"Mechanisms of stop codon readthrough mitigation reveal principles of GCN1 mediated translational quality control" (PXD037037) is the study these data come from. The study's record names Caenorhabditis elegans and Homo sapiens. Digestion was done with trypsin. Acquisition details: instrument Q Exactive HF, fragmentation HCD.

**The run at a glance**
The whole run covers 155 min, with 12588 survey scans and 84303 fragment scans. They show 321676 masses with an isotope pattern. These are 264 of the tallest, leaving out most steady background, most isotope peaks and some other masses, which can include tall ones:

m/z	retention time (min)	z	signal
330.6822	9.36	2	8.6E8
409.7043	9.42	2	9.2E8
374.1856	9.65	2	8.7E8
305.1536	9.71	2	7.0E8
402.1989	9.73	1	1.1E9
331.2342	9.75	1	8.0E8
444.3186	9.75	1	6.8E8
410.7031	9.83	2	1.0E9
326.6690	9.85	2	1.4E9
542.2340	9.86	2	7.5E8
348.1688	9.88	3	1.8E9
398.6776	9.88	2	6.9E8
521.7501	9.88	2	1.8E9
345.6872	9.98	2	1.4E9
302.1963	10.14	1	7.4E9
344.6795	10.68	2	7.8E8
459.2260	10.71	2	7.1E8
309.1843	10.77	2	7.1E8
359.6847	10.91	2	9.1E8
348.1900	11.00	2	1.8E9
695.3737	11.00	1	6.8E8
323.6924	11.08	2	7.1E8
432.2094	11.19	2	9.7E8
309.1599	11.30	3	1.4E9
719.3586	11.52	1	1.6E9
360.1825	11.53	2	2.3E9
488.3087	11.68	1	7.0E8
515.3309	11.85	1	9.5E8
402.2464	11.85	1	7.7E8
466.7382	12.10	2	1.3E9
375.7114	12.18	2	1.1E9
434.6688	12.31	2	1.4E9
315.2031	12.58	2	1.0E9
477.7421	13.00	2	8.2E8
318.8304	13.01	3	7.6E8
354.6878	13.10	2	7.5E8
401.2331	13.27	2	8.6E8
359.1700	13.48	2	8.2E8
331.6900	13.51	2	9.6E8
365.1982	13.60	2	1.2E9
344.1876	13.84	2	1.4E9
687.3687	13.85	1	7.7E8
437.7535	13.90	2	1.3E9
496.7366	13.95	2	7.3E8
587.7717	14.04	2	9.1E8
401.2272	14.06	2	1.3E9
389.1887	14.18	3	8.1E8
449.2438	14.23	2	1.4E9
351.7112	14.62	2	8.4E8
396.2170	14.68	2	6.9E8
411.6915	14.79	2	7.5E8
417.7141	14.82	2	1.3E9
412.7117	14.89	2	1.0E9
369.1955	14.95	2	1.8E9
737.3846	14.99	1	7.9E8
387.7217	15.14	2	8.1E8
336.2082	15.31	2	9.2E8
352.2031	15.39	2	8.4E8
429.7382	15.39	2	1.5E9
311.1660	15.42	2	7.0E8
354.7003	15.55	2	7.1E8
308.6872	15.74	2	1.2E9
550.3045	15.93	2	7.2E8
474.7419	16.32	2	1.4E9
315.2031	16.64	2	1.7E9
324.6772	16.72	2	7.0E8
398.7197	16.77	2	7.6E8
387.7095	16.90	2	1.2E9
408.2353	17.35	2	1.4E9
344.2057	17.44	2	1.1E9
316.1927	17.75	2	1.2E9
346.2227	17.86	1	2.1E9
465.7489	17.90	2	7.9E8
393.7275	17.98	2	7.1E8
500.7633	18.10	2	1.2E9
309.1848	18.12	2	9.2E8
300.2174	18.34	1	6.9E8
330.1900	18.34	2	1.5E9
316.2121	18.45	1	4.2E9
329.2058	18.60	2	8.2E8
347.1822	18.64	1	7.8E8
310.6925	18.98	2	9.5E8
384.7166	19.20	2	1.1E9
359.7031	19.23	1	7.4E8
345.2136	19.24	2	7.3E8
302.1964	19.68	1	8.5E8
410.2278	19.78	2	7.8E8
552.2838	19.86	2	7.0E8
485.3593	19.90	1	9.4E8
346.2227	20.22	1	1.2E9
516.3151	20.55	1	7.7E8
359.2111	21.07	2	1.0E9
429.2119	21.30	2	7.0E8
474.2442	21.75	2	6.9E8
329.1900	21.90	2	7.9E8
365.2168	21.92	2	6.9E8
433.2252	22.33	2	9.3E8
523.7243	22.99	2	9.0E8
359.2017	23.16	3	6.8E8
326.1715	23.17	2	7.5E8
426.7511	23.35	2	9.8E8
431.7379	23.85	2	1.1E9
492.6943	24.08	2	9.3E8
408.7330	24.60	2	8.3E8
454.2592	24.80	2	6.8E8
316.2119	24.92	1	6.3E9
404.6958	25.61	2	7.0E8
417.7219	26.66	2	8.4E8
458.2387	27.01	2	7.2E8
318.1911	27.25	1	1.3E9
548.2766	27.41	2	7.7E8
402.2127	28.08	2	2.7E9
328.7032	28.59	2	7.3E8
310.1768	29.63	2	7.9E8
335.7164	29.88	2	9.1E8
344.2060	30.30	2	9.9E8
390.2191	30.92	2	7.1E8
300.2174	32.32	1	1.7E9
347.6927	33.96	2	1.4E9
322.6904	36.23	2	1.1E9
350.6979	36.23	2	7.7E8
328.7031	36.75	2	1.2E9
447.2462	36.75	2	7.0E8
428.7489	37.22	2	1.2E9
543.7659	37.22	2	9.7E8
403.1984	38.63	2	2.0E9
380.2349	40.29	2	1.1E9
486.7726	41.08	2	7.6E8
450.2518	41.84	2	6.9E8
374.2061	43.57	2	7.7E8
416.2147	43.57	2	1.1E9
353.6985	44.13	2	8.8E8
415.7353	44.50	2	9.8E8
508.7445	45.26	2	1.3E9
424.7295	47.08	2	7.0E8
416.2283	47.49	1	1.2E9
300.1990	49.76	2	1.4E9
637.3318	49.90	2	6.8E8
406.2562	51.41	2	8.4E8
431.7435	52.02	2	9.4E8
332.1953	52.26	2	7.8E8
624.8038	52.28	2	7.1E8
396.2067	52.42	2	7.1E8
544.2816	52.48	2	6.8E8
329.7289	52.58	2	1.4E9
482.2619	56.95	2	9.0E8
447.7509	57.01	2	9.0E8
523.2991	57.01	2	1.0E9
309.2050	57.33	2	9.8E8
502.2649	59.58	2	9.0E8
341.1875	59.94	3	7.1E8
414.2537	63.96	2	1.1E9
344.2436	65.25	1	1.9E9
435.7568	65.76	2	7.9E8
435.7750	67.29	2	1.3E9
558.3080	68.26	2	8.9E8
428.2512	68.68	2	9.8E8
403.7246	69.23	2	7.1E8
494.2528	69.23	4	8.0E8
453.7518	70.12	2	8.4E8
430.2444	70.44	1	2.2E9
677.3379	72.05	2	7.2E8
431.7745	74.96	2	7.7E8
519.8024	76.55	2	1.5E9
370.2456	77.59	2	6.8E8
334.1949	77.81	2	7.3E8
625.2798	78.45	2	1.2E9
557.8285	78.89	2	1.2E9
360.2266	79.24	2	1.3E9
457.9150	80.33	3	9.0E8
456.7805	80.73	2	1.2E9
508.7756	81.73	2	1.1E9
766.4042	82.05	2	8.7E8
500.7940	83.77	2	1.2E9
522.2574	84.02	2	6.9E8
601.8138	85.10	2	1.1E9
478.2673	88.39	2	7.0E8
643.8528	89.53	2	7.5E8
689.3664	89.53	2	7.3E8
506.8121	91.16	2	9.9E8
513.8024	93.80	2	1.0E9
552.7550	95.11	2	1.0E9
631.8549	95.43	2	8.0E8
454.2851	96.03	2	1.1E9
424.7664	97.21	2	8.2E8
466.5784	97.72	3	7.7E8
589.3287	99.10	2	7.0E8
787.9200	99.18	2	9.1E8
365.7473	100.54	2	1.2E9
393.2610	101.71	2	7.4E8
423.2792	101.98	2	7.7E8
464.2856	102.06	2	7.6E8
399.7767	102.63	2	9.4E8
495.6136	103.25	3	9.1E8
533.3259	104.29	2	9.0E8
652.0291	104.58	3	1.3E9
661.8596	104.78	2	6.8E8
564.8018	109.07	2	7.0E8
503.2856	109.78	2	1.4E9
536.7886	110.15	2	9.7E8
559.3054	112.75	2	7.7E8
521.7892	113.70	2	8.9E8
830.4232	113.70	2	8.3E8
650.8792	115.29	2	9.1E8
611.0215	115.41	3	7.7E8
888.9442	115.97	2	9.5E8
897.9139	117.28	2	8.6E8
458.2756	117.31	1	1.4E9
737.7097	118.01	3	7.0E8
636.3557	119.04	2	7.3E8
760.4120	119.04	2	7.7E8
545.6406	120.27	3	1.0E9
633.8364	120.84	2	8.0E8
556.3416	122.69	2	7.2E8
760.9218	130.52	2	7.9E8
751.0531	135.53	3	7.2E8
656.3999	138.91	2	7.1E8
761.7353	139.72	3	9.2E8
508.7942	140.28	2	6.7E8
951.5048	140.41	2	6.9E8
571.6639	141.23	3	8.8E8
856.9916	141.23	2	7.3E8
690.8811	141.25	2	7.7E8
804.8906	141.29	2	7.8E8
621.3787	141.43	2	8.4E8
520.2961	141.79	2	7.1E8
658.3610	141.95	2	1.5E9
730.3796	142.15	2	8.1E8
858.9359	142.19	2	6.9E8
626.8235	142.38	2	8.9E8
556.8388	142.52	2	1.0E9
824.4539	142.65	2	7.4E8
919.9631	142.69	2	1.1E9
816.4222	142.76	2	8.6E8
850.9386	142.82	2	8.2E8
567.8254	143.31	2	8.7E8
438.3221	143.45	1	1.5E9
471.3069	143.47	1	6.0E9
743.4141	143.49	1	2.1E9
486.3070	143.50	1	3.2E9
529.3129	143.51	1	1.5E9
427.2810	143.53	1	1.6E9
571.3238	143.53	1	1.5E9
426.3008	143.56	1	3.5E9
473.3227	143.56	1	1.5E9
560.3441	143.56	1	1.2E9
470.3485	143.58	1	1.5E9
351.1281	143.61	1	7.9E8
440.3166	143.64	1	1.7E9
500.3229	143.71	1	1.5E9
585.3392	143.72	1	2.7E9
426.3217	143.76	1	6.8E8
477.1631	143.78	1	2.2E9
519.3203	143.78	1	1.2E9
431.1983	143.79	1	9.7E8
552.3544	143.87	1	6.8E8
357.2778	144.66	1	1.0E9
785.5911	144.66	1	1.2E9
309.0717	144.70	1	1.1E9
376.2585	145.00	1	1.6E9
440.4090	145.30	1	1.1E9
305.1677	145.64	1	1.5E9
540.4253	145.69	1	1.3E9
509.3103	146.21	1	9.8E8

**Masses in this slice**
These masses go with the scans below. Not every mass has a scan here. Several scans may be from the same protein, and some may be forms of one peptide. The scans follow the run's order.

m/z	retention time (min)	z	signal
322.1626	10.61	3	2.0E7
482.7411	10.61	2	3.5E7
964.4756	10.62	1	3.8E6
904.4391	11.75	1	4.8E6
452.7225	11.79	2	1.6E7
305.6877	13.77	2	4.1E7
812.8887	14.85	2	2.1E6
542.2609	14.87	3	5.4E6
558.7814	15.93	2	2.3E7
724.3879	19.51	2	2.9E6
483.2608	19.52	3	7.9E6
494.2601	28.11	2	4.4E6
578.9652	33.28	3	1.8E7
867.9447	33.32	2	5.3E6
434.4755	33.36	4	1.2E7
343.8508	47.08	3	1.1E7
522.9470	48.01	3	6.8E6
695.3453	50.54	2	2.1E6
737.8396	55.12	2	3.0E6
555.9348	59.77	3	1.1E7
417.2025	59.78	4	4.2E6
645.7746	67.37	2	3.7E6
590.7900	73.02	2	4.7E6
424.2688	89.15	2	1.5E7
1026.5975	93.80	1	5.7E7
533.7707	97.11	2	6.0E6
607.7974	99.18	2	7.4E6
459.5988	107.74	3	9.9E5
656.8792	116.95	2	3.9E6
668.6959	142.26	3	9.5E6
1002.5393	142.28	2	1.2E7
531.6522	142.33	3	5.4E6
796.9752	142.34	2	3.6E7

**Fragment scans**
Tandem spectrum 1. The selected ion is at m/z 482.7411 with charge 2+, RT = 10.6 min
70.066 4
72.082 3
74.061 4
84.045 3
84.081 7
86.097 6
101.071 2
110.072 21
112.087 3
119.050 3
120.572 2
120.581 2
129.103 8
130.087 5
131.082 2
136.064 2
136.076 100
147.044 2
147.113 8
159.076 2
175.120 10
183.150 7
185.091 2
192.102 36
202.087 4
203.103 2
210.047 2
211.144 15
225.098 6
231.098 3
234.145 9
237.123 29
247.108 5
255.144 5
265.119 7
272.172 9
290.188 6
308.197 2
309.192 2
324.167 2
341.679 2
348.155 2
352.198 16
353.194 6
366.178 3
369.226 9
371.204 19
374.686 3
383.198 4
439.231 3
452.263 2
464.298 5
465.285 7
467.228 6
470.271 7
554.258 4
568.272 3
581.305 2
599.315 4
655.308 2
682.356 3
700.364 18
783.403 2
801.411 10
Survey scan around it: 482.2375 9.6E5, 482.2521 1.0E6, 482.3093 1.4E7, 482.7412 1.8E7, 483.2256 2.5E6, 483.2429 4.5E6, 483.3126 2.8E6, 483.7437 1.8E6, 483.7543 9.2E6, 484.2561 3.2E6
Possible sequences:
  YTTEVHSK 99%
What each peak is:
immonium V	72.082
immonium T	74.061
immonium E-H2O	84.045
immonium K-NH3	84.081
immonium H	110.072
y1-H2O	129.103
y1-NH3	130.087
immonium Y	136.076
y1	147.113
int. TT-H2O	185.091
int. TT	203.103
int. HS	225.098
int. TE	231.098
y2	234.145
a2	237.123
b2-H2O	247.108
b2	265.119
int. VHS	324.167
y6-H2O++	341.679
b3-H2O	348.155
y3-H2O	353.194
int. EVH	366.178
y3	371.204
y4-H2O	452.263
int. TEVH	467.228
y4	470.271
y5-H2O	581.305
y5	599.315
y6-H2O	682.356
y6	700.364
y7-H2O	783.403
y7	801.411

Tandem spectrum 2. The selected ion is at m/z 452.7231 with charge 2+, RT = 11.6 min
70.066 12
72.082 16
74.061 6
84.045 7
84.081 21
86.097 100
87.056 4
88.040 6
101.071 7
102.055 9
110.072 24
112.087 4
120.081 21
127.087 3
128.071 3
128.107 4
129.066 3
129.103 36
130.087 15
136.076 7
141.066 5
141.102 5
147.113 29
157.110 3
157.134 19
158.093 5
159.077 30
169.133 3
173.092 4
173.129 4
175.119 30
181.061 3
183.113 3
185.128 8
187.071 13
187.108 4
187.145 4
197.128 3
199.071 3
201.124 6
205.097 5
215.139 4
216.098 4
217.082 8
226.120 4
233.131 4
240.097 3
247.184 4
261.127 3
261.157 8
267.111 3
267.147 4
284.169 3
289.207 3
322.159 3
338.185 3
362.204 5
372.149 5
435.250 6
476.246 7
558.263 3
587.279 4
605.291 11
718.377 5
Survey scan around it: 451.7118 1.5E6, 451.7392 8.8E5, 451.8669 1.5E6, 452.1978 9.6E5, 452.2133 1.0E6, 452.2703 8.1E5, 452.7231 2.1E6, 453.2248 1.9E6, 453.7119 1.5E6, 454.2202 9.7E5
Possible sequences:
  DAIENTNK 99%
What each peak is:
immonium T	74.061
immonium E-H2O	84.045
immonium K-NH3	84.081
immonium L/I	86.097
immonium N	87.056
a1	88.040
immonium E	102.055
y1-H2O	129.103
y1-NH3	130.087
y1	147.113
a2	159.077
b2	187.071
y2	261.157
y3	362.204
y4	476.246
y5-H2O	587.279
y5	605.291
y6	718.377

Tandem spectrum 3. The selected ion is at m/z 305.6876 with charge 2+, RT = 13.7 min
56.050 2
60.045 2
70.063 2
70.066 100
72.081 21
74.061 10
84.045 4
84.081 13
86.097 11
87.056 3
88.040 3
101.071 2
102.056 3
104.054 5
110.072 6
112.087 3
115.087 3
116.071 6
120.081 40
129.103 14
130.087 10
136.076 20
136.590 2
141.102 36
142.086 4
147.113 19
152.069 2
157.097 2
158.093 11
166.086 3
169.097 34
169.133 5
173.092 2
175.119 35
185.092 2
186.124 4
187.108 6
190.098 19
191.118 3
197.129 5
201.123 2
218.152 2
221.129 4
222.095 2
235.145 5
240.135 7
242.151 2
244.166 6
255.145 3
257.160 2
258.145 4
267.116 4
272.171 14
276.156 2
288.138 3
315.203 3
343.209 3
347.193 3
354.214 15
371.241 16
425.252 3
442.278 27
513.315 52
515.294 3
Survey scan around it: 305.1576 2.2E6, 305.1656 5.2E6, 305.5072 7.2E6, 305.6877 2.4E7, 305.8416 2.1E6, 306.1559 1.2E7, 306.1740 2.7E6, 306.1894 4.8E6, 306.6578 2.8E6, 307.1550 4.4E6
Possible sequences: no confident match

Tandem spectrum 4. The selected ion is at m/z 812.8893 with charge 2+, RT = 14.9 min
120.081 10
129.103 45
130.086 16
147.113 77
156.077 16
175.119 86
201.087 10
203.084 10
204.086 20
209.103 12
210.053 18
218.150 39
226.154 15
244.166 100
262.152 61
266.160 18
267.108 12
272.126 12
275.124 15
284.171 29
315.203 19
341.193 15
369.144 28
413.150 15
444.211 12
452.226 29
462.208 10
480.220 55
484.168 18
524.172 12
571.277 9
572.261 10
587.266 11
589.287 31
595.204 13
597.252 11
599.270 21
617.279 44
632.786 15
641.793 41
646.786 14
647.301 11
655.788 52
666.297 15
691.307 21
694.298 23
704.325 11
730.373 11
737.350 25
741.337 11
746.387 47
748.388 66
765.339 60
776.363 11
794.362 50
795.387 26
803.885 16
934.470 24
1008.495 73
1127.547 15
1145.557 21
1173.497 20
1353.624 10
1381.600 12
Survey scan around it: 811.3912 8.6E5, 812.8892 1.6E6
Possible sequences:
  EAAAHHPAVC(cam)EHAPK 99%
What each peak is:
y1-H2O	129.103
y1-NH3	130.086
y1	147.113
b2	201.087
y2-H2O	226.154
y2	244.166
b3	272.126
y3	315.203
a5	452.226
b5-H2O	462.208
b5	480.220
a6	589.287
b6-H2O	599.270
b6	617.279
b12-H2O++	646.786
b12++	655.788
b13++	691.307
int. PAVC(cam)EH	694.298
y6	741.337
p-H2O++	803.885
y9	1008.495
y10-H2O	1127.547
y10	1145.557
b13	1381.600

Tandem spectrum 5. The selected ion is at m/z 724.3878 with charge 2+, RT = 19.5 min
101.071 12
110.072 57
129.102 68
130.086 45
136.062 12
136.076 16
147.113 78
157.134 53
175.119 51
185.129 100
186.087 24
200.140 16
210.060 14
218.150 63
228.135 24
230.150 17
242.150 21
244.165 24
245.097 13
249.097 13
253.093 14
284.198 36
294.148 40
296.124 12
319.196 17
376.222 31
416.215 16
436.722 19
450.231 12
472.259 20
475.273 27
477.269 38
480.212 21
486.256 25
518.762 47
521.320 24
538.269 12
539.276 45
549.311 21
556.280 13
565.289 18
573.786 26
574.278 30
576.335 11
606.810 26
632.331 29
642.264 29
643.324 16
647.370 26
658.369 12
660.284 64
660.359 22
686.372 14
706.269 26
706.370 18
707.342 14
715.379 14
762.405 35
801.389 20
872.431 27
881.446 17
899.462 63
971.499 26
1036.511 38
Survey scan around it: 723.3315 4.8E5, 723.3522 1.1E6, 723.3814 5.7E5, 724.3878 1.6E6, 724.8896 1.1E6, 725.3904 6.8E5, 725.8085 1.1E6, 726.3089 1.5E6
Possible sequences:
  ALVQHHDAVTGTAK 99%
What each peak is:
immonium Q	101.071
immonium H	110.072
y1-H2O	129.102
y1-NH3	130.086
y1	147.113
a2	157.134
b2	185.129
y2-H2O	200.140
y2	218.150
int. VQ	228.135
int. HD	253.093
b3	284.198
y3	319.196
y4	376.222
b8++	436.722
y9++	450.231
y5	477.269
b9++	486.256
y10++	518.762
a5	521.320
b5	549.311
b11-H2O++	556.280
b11++	565.289
y11-H2O++	573.786
y11-NH3++	574.278
y6	576.335
b12-H2O++	606.810
y12++	632.331
y7	647.370
b6	686.372
p-H2O++	715.379
y8	762.405
b7	801.389
b8	872.431
y9-H2O	881.446
y9	899.462
b9	971.499
y10	1036.511

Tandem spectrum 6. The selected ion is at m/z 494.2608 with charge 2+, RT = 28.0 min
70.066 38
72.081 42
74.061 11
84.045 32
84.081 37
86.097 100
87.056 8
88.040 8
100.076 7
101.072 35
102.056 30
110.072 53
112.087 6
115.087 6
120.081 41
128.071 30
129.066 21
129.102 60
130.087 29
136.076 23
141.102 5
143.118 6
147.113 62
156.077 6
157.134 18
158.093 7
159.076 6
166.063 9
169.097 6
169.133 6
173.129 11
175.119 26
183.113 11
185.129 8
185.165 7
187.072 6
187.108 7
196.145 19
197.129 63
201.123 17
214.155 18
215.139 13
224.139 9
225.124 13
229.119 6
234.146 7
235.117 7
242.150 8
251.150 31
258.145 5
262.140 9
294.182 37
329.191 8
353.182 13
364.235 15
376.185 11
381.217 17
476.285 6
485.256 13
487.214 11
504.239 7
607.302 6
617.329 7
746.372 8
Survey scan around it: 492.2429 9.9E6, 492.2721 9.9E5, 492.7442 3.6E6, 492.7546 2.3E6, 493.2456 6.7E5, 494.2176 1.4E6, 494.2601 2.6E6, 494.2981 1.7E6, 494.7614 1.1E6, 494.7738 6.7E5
Possible sequences:
  QIEIQNDK 99%
What each peak is:
immonium E-H2O	84.045
immonium K-NH3	84.081
immonium L/I	86.097
immonium N	87.056
immonium D	88.040
a1	101.072
immonium E	102.056
y1-H2O	129.102
y1-NH3	130.087
y1	147.113
a2	214.155
b2-H2O	224.139
b2-NH3	225.124
b2	242.150
y2	262.140
b3-H2O	353.182
y3	376.185
p-H2O++	485.256
y4-NH3	487.214
y4	504.239
y5	617.329
y6	746.372

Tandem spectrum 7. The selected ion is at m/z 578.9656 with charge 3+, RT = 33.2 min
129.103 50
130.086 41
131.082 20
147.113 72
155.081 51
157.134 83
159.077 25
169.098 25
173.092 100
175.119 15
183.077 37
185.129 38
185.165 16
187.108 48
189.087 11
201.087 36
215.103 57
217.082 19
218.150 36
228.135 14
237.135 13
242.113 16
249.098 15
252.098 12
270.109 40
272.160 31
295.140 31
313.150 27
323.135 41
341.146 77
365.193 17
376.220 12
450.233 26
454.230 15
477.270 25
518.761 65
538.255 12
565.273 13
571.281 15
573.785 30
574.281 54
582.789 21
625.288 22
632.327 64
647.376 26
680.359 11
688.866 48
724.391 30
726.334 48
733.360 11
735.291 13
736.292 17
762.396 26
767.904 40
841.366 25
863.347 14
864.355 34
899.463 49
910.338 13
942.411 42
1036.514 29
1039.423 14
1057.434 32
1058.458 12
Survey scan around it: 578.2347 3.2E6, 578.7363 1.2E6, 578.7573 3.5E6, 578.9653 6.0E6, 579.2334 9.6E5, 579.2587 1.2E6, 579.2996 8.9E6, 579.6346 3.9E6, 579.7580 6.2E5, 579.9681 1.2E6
Relative to scan 5, the neutral mass is about 287.11 Da heavier. The peaks in common include scan 5's y5, y7, y8, y9, y9++, y10, y10++ and y12++.
Possible sequences:
  EASALVQHHDAVTGTAK 99%
What each peak is:
y1-H2O	129.103
y1-NH3	130.086
int. AS-CO	131.082
y1	147.113
int. AL-CO	157.134
int. AS	159.077
a2	173.092
b2-H2O	183.077
int. AL	185.129
b2	201.087
y2	218.150
int. VQ	228.135
b3-H2O	270.109
int. SAL	272.160
b4-H2O	341.146
int. VQH	365.193
y4	376.220
y9++	450.233
b5-H2O	454.230
y5	477.270
y10++	518.761
b11-H2O++	571.281
y11-H2O++	573.785
y11-NH3++	574.281
y11++	582.789
y12++	632.327
y7	647.376
y13-NH3++	680.359
y13++	688.866
y14++	724.391
y8	762.396
y15++	767.904
y9	899.463
y10	1036.514

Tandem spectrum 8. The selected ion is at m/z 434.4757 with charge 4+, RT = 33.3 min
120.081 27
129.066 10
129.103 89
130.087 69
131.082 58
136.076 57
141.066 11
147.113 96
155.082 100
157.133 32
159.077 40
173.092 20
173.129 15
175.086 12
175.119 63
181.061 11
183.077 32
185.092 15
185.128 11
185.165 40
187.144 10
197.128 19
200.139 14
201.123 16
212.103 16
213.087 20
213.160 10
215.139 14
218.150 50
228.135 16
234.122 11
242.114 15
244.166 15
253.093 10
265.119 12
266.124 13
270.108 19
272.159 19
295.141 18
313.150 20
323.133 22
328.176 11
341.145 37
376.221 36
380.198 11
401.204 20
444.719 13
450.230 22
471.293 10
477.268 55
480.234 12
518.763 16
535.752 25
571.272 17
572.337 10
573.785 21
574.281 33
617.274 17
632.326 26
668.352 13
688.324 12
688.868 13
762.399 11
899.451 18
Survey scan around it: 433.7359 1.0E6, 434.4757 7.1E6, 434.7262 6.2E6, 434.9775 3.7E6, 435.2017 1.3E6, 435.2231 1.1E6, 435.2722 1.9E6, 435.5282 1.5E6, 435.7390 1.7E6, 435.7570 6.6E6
Same neutral mass as scan 7, in a different charge state and at about the same time. Recurring here: that scan's y4, y5, y8, y9, y9++, y10++, y12++ and y13++.
Possible sequences:
  EASALVQHHDAVTGTAK 99%
What each peak is:
y1-H2O	129.103
y1-NH3	130.087
y1	147.113
a2	173.092
b2-H2O	183.077
y2-H2O	200.139
y2-NH3	201.123
y2	218.150
b3-H2O	270.108
int. SAL	272.159
b4-H2O	341.145
y4	376.221
y9++	450.230
y5	477.268
y10++	518.763
b10-H2O++	535.752
b11-H2O++	571.272
y11-H2O++	573.785
y11-NH3++	574.281
y12++	632.326
y13++	688.868
y8	762.399
y9	899.451

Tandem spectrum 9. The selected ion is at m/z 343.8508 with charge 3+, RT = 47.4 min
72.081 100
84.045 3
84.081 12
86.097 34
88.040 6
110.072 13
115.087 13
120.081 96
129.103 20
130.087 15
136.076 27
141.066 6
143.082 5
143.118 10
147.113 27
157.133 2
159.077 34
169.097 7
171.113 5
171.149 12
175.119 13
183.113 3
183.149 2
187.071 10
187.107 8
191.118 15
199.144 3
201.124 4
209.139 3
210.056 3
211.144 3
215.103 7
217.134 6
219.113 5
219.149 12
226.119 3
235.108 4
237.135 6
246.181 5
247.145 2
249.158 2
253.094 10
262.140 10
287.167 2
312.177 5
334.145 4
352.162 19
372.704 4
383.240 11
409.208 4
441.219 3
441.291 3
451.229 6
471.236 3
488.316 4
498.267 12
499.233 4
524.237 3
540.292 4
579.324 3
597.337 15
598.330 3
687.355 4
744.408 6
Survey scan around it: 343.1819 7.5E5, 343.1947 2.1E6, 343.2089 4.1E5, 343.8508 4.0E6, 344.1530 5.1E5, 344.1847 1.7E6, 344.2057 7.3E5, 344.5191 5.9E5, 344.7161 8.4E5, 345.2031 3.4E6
Possible sequences:
  VDAFVDHVK 99%
What each peak is:
immonium V	72.081
immonium K-NH3	84.081
immonium D	88.040
immonium H	110.072
immonium F	120.081
y1-H2O	129.103
y1-NH3	130.087
y1	147.113
int. DA-CO	159.077
int. DA	187.071
a2	187.107
int. AF-CO	191.118
int. HV-CO	209.139
b2	215.103
int. AF	219.113
int. FV-CO	219.149
int. HV	237.135
y2	246.181
int. FV	247.145
int. DH	253.094
int. VDH	352.162
y6++	372.704
y3	383.240
int. VDHV	451.229
y4	498.267
int. FVDH	499.233
y5-H2O	579.324
y5	597.337
y6	744.408

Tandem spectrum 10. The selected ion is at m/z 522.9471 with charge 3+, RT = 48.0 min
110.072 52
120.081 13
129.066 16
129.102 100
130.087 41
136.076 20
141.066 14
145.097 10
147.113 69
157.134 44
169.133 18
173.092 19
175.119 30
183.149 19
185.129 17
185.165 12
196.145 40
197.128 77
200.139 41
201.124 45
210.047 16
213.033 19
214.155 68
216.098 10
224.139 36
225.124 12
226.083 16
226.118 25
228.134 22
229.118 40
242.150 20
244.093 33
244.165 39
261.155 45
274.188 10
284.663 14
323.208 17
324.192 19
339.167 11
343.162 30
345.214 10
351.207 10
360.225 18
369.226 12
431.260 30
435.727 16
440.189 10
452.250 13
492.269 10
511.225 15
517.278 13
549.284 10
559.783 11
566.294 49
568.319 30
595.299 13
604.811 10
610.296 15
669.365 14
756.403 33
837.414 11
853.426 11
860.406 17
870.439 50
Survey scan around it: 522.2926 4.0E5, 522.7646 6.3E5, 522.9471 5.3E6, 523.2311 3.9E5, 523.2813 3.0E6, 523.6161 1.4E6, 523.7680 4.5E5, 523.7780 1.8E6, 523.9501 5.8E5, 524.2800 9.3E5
Possible sequences:
  QLVENINSTHAVNK 99%
What each peak is:
immonium H	110.072
y1-H2O	129.102
y1-NH3	130.087
y1	147.113
int. NI-CO	200.139
int. VE-CO	201.124
a2	214.155
int. EN-CO	216.098
b2-H2O	224.139
b2-NH3	225.124
int. EN-H2O	226.083
int. NI	228.134
int. VE	229.118
b2	242.150
int. EN	244.093
y2	261.155
y5++	284.663
b3-H2O	323.208
b3-NH3	324.192
int. VEN	343.162
y3	360.225
y4	431.260
y8++	435.727
int. NSTH	440.189
b4-H2O	452.250
y9++	492.269
p-NH3+++	517.278
y10++	549.284
b10-H2O++	559.783
b5-H2O	566.294
y5	568.319
b11-H2O++	595.299
y11-H2O++	604.811
y6	669.365
y7	756.403
y8-NH3	853.426
y8	870.439

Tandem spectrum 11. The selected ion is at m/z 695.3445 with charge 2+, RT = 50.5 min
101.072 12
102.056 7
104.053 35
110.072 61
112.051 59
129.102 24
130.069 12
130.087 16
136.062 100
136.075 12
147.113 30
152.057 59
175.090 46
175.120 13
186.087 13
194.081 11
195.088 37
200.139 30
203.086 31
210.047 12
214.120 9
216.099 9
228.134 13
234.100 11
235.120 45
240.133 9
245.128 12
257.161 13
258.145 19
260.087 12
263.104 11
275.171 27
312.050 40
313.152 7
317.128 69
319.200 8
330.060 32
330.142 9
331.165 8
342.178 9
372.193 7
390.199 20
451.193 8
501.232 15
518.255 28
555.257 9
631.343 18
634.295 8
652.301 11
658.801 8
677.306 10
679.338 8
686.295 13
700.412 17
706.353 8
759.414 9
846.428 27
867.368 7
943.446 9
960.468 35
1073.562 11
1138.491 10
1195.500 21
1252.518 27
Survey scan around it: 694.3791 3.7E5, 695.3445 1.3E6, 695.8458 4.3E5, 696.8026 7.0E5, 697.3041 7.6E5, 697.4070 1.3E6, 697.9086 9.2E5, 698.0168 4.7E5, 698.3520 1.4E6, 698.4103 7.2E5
Possible sequences:
  MANLNSQIQDQK 99%
What each peak is:
immonium Q	101.072
immonium M	104.053
y1-H2O	129.102
y1-NH3	130.087
y1	147.113
a2	175.090
b2	203.086
y2-H2O	257.161
y2-NH3	258.145
y2	275.171
b3	317.128
int. NSQ	330.142
int. NLN	342.178
y3-H2O	372.193
y3	390.199
y4-NH3	501.232
y4	518.255
y5	631.343
y7	846.428
y8-NH3	943.446
y8	960.468
y9	1073.562

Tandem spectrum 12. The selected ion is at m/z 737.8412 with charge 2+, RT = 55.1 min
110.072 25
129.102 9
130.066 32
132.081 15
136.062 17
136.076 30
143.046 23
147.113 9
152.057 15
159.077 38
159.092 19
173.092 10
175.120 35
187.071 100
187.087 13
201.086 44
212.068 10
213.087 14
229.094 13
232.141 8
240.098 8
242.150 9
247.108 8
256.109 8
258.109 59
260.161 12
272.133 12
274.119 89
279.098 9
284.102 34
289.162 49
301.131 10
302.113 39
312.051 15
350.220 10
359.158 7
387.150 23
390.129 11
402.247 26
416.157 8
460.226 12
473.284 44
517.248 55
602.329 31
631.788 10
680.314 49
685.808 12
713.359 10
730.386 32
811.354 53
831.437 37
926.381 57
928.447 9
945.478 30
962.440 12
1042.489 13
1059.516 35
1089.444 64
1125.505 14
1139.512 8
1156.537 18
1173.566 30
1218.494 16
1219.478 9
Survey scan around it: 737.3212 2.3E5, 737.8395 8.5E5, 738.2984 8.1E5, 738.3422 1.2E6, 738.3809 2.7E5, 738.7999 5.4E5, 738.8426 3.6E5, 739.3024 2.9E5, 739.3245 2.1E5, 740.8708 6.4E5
Possible sequences:
  DWNNNTQEAINR 99%
What each peak is:
immonium W	159.092
int. EA-CO	173.092
y1	175.120
int. EA	201.086
int. NN	229.094
y2-NH3	272.133
a2	274.119
b2-H2O	284.102
y2	289.162
int. WN	301.131
b2	302.113
int. TQE	359.158
y3	402.247
b3	416.157
y4	473.284
y5	602.329
y6-NH3	713.359
y6	730.386
y7	831.437
y8-NH3	928.447
y8	945.478
y9-NH3	1042.489
y9	1059.516
y10-NH3	1156.537
y10	1173.566
Likely co-fragmented peptide: DAAEYDMYGNNGR [z=2] - b2 187.071, y2 232.141, b3 258.109, b4 387.150, y4 460.226, y5 517.248, y6 680.314, y7 811.354, y8 926.381, y9 1089.444, y10 1218.494

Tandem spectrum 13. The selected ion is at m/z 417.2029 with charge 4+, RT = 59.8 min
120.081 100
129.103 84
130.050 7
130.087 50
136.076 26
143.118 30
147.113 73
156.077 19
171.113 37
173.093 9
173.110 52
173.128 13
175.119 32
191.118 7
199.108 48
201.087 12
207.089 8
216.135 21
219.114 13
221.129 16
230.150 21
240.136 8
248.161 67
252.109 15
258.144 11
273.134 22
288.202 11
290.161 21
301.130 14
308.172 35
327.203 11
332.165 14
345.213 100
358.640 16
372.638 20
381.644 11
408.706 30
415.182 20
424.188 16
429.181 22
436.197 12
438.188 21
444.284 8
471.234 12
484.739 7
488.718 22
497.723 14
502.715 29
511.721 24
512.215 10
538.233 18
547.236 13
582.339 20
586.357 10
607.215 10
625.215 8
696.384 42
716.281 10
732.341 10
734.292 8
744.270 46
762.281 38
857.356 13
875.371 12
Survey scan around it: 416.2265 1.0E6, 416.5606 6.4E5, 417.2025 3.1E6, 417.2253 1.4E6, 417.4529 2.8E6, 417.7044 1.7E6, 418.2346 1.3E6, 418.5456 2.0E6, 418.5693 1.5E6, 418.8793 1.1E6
Possible sequences:
  EDENHHIFAEVPTK 98%
What each peak is:
immonium F	120.081
y1-H2O	129.103
y1-NH3	130.087
y1	147.113
int. PT-CO	171.113
int. AE-CO	173.093
y3++	173.110
int. FA-CO	191.118
int. PT	199.108
int. AE	201.087
int. FA	219.114
y2-H2O	230.150
y2	248.161
int. NH	252.109
y3-H2O	327.203
y3	345.213
b6-H2O++	372.638
b6++	381.644
b7-H2O++	429.181
b7++	438.188
y4	444.284
b8-H2O++	502.715
b8++	511.721
b9-H2O++	538.233
b9++	547.236
b5-H2O	607.215
b6-H2O	744.270
b6	762.281
b7-H2O	857.356
b7	875.371

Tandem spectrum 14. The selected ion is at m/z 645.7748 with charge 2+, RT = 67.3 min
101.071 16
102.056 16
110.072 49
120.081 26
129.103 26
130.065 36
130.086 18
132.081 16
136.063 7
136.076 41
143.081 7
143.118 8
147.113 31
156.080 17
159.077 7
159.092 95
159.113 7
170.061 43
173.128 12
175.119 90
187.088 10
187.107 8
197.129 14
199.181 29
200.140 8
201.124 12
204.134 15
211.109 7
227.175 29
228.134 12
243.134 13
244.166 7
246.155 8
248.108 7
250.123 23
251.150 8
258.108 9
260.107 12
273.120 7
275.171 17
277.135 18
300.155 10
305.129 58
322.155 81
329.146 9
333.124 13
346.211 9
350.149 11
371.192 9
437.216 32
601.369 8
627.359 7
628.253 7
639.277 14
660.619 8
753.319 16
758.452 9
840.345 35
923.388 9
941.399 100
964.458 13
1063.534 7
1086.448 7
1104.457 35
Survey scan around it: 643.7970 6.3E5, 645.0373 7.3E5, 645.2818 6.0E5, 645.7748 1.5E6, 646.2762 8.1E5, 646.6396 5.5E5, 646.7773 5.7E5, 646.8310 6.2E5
Possible sequences:
  WYTSNSDFDR 99%
What each peak is:
immonium F	120.081
immonium Y	136.076
immonium W	159.092
y1	175.119
y2-NH3	273.120
a2	322.155
b2	350.149
y3	437.216
y5	639.277
y6	753.319
y7	840.345
y8-H2O	923.388
y8	941.399
y9-H2O	1086.448
y9	1104.457

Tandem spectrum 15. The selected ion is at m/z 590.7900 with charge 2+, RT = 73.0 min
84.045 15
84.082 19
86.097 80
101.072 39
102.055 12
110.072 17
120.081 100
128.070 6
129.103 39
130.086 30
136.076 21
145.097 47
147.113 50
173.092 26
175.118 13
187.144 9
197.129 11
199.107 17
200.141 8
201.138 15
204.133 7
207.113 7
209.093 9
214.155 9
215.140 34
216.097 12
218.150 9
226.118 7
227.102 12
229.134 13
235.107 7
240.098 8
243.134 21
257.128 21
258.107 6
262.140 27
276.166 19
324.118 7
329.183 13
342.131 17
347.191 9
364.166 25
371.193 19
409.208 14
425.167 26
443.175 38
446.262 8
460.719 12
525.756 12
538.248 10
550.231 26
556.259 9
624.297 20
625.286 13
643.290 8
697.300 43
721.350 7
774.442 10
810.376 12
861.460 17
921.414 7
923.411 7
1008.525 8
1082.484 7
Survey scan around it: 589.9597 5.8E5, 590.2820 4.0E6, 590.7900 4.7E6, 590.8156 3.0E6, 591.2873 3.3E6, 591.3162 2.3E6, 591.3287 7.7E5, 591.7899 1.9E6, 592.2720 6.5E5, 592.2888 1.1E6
Possible sequences:
  LEQIFGEC(cam)GK 99%
What each peak is:
immonium E-H2O	84.045
immonium K-NH3	84.082
immonium L/I	86.097
immonium Q	101.072
immonium E	102.055
immonium F	120.081
y1-H2O	129.103
y1-NH3	130.086
y1	147.113
y2	204.133
a2	215.140
b2	243.134
y3	364.166
b3	371.193
y8-H2O++	460.719
y5	550.231
y6	697.300
y7	810.376
y8-NH3	921.414

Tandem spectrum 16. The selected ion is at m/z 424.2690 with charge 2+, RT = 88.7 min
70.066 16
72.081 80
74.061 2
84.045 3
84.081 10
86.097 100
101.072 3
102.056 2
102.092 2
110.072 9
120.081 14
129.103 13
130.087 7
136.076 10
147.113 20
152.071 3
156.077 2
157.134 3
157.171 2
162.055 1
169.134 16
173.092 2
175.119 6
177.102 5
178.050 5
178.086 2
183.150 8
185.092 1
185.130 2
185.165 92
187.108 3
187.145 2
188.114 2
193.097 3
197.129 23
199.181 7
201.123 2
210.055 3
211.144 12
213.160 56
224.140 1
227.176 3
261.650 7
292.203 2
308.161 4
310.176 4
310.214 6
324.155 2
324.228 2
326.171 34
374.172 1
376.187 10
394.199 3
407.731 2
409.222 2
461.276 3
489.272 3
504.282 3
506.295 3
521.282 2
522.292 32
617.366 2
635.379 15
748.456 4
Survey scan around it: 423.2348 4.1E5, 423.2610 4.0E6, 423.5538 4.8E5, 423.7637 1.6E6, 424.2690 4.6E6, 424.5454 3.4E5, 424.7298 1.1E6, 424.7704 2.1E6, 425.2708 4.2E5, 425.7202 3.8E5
Possible sequences:
  VLIDFLK 25%
  VILDFLK 25%
The I/L forms fit the peaks equally well.
What each peak is, assuming the first:
immonium V	72.081
immonium K-NH3	84.081
immonium L/I	86.097
immonium F	120.081
y1-H2O	129.103
y1-NH3	130.087
y1	147.113
a2	185.165
int. LI-CO	199.181
b2	213.160
int. LI	227.176
y4++	261.650
int. IDF	376.187
int. LIDF	489.272
y4-H2O	504.282
y4	522.292
y5-H2O	617.366
y5	635.379
y6	748.456

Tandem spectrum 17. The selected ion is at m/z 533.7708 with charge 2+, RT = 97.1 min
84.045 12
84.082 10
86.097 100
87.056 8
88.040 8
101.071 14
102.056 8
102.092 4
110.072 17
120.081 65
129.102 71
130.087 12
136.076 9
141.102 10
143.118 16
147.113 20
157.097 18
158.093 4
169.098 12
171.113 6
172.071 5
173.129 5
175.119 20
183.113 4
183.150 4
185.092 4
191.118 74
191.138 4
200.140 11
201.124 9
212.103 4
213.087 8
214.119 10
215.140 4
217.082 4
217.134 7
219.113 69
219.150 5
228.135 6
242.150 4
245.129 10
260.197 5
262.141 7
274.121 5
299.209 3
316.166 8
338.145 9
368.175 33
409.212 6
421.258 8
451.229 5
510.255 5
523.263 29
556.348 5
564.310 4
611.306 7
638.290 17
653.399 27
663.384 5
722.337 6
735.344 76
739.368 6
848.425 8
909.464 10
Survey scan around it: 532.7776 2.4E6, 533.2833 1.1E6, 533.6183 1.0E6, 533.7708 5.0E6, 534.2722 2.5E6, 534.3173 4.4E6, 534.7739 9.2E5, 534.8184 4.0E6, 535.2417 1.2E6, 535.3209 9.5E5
Possible sequences:
  AFLPDNFSR 99%
What each peak is:
immonium L/I	86.097
immonium N	87.056
immonium D	88.040
immonium F	120.081
y1-NH3	158.093
y1	175.119
int. PD-CO	185.092
a2	191.118
int. PD	213.087
b2	219.113
y6++	368.175
y4	523.263
y5	638.290
y6	735.344
y7	848.425

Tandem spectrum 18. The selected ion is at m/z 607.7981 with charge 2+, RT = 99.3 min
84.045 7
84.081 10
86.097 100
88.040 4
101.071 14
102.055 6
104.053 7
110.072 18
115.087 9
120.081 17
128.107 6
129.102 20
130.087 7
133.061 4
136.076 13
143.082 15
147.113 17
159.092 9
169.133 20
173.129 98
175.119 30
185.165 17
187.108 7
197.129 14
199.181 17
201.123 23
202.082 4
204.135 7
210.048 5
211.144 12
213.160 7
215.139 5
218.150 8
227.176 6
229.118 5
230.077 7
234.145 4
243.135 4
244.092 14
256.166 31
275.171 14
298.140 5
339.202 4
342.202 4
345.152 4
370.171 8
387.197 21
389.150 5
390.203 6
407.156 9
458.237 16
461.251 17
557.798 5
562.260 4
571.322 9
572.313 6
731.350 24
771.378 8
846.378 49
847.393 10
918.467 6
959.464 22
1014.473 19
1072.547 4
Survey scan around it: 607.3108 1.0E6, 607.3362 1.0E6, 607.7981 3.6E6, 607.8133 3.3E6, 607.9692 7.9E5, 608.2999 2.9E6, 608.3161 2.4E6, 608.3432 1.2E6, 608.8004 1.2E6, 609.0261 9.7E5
Possible sequences:
  TVDQYFWGAK 99%
What each peak is:
immonium Q-NH3	84.045
immonium K-NH3	84.081
immonium D	88.040
immonium Q	101.071
immonium F	120.081
y1-H2O	129.102
y1-NH3	130.087
immonium Y	136.076
y1	147.113
immonium W	159.092
a2	173.129
b2	201.123
y2	218.150
y3	275.171
b3-H2O	298.140
int. DQY	407.156
y4	461.251
y6	771.378
y8	1014.473

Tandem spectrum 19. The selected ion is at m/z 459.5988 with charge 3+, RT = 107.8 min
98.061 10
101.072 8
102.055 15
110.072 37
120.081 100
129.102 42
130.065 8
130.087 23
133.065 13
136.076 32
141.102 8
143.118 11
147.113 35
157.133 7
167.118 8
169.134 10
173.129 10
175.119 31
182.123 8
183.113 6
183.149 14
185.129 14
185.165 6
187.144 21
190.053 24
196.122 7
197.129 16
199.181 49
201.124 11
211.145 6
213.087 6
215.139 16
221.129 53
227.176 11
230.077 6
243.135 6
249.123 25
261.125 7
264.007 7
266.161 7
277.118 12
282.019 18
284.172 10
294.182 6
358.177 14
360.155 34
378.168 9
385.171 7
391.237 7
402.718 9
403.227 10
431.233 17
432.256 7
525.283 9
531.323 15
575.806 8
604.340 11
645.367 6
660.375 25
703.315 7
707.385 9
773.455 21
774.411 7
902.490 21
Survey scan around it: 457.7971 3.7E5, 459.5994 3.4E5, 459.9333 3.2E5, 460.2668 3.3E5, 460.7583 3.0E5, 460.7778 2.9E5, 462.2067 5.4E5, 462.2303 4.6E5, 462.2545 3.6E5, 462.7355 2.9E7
Possible sequences:
  ILTFEIEVERK 99%
What each peak is:
immonium E	102.055
immonium F	120.081
y1-H2O	129.102
y1-NH3	130.087
y1	147.113
a2	199.181
b2	227.176
y4++	266.161
int. TFE-H2O	360.155
int. TFE	378.168
y3	432.256
y8++	525.283
y4	531.323
y9++	575.806
b5	604.340
y5	660.375
y6	773.455
y7	902.490

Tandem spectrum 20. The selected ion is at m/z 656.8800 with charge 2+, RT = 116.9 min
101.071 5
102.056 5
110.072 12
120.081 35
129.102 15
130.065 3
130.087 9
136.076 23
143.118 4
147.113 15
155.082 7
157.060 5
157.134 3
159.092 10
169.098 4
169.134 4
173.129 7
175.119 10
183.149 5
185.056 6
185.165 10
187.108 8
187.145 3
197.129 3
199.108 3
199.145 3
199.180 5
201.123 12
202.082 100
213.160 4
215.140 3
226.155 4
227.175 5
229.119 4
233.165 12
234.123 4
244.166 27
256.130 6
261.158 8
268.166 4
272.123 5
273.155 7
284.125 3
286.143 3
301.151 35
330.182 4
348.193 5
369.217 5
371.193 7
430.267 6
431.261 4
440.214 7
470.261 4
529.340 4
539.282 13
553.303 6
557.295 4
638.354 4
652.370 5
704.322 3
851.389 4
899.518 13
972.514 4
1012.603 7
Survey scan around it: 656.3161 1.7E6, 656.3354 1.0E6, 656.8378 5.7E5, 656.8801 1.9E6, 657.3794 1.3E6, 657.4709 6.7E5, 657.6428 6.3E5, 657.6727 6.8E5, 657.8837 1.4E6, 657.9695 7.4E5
Possible sequences:
  SNVIGDVVVSVPK 99%
What each peak is:
y1-H2O	129.102
y1-NH3	130.087
y1	147.113
int. VS-H2O	169.098
int. VP-CO	169.134
b2-NH3	185.056
int. VI-CO	185.165
int. VS	187.108
int. VP	197.129
int. VV	199.145
b2	202.082
int. VI	213.160
y2-H2O	226.155
y2	244.166
int. GDV	272.123
a3	273.155
b3-NH3	284.125
b3	301.151
int. GDVV	371.193
y4	430.267
y5	529.340
y9	899.518
y10	1012.603

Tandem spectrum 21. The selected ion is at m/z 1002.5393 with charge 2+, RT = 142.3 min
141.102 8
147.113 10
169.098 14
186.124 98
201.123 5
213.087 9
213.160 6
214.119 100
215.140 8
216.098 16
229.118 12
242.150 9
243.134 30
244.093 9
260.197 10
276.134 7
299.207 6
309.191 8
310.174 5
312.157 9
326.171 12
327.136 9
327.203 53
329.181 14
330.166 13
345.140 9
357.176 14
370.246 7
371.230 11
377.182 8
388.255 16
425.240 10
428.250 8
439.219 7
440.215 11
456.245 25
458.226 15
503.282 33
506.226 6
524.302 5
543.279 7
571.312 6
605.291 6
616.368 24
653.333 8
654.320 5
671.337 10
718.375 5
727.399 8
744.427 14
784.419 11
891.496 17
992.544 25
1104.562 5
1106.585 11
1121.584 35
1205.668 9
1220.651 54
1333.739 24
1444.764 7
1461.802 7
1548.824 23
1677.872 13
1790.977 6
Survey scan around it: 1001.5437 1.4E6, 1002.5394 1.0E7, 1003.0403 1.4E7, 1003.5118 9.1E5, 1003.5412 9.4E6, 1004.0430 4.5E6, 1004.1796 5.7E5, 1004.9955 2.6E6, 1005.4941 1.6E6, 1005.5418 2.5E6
Possible sequences:
  NVLESQIVETFQIDQLK 99%
What each peak is:
y1	147.113
a2	186.124
int. VE-CO	201.123
int. VL	213.160
b2	214.119
int. LE-CO	215.140
int. SQ	216.098
int. VE	229.118
int. QI	242.150
int. LE	243.134
int. DQ	244.093
y2	260.197
int. FQ	276.134
a3	299.207
b3-H2O	309.191
b3-NH3	310.174
int. LES-H2O	312.157
b3	327.203
int. SQI	329.181
int. LES	330.166
int. ESQ	345.140
int. QID	357.176
y3-H2O	370.246
y3-NH3	371.230
int. TFQ	377.182
y3	388.255
a4	428.250
b4-NH3	439.219
b4	456.245
int. LESQ	458.226
y4	503.282
int. ETFQ	506.226
b5	543.279
y5	616.368
b6-H2O	653.333
b6	671.337
y6-NH3	727.399
y6	744.427
b7	784.419
y7	891.496
y8	992.544
y9-NH3	1104.562
y9	1121.584
y10	1220.651
y11	1333.739
y12-NH3	1444.764
y12	1461.802
y13	1548.824
y14	1677.872

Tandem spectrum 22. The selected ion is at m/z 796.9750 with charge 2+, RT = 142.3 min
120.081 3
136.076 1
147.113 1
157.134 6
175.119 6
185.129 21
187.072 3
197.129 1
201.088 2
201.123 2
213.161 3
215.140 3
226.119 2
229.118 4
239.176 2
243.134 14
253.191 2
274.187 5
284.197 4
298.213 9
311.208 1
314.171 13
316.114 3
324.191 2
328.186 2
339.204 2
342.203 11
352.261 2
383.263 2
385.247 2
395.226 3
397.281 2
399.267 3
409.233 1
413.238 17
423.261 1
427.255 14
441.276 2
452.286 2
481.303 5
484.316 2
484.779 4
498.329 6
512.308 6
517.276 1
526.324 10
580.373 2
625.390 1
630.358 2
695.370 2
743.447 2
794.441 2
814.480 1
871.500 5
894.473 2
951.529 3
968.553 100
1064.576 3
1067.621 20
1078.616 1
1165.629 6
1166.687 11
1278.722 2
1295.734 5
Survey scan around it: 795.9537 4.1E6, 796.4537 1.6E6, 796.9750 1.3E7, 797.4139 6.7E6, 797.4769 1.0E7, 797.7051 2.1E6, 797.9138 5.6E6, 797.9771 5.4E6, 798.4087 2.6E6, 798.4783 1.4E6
Possible sequences:
  LALEVVPGAIINEVR 99%
What each peak is:
a2	157.134
y1	175.119
b2	185.129
int. VP	197.129
int. EV-CO	201.123
int. LE-CO	215.140
int. PGA	226.119
int. EV	229.118
int. LE	243.134
y2	274.187
b3	298.213
int. ALE	314.171
int. LEV-H2O	324.191
int. EVV	328.186
int. PGAI	339.204
int. LEV	342.203
int. ALEV	413.238
b4	427.255
int. PGAII	452.286
y9++	484.779
a5	498.329
y4	517.276
b5	526.324
b6	625.390
y5	630.358
y6	743.447
y7	814.480
y8	871.500
y9-NH3	951.529
y9	968.553
y10	1067.621
y11	1166.687
y12	1295.734

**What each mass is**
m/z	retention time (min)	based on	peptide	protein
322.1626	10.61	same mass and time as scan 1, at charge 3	YTTEVHSK	aman-1
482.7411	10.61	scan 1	YTTEVHSK	aman-1
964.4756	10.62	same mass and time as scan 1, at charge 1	YTTEVHSK	aman-1
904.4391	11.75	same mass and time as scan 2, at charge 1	DAIENTNK	CCHC-type domain-containing protein (Q93513)
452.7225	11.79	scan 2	DAIENTNK	CCHC-type domain-containing protein (Q93513)
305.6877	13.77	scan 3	unknown	-
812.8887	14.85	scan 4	EAAAHHPAVC(cam)EHAPK	CCHC-type domain-containing protein (Q93513)
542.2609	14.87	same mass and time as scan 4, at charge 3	EAAAHHPAVC(cam)EHAPK	CCHC-type domain-containing protein (Q93513)
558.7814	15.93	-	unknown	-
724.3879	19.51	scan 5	ALVQHHDAVTGTAK	aman-1
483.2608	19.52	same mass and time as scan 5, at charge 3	ALVQHHDAVTGTAK	aman-1
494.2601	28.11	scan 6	QIEIQNDK	dnc-1
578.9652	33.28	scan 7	EASALVQHHDAVTGTAK	aman-1
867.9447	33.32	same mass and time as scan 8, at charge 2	EASALVQHHDAVTGTAK	aman-1
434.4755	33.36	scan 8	EASALVQHHDAVTGTAK	aman-1
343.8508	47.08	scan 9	VDAFVDHVK	aman-1
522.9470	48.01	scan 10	QLVENINSTHAVNK	CCHC-type domain-containing protein (Q93513)
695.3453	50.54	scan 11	MANLNSQIQDQK	dnc-1
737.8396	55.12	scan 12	DWNNNTQEAINR	CCHC-type domain-containing protein (Q93513)
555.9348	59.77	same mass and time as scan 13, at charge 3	EDENHHIFAEVPTK	CCHC-type domain-containing protein (Q93513)
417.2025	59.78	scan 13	EDENHHIFAEVPTK	CCHC-type domain-containing protein (Q93513)
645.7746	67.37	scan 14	WYTSNSDFDR	aman-1
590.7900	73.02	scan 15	LEQIFGEC(cam)GK	aman-1
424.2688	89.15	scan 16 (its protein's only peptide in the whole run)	VLIDFLK (only a guess)	tre-2, if the peptide is right (rests on one peptide)
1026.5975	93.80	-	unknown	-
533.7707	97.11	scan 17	AFLPDNFSR	dnc-1
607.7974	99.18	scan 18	TVDQYFWGAK	aman-1
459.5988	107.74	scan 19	ILTFEIEVERK	aman-1
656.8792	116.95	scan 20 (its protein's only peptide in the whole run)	SNVIGDVVVSVPK	Major facilitator superfamily (MFS) profile domain-containing protein (O17785) (rests on one peptide)
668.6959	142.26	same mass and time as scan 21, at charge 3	NVLESQIVETFQIDQLK	aman-1
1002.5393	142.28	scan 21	NVLESQIVETFQIDQLK	aman-1
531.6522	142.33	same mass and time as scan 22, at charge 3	LALEVVPGAIINEVR	aman-1
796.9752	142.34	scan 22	LALEVVPGAIINEVR	aman-1

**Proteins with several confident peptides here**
- Scans 1, 5, 7, 8, 9, 14, 15, 18, 19, 21 and 22: 10 peptides of Alpha-mannosidase (aman-1, Q20829). These scans cover residues 53-62, 100-109, 152-161, 265-273, 404-420, 511-527, 641-655, 700-707 and 941-951 of its 955 residues.
- Scans 2, 4, 10, 12 and 13: 5 peptides of CCHC-type domain-containing protein (CELE_F15D4.5, Q93513). These scans cover residues 35-48, 257-270, 299-310, 360-367 and 449-463 of its 491 residues.
- Scans 6, 11 and 17: 3 peptides of Dynactin subunit 1 (dnc-1, E2JKZ0). These scans cover residues 465-472, 627-638 and 698-706 of its 1351 residues.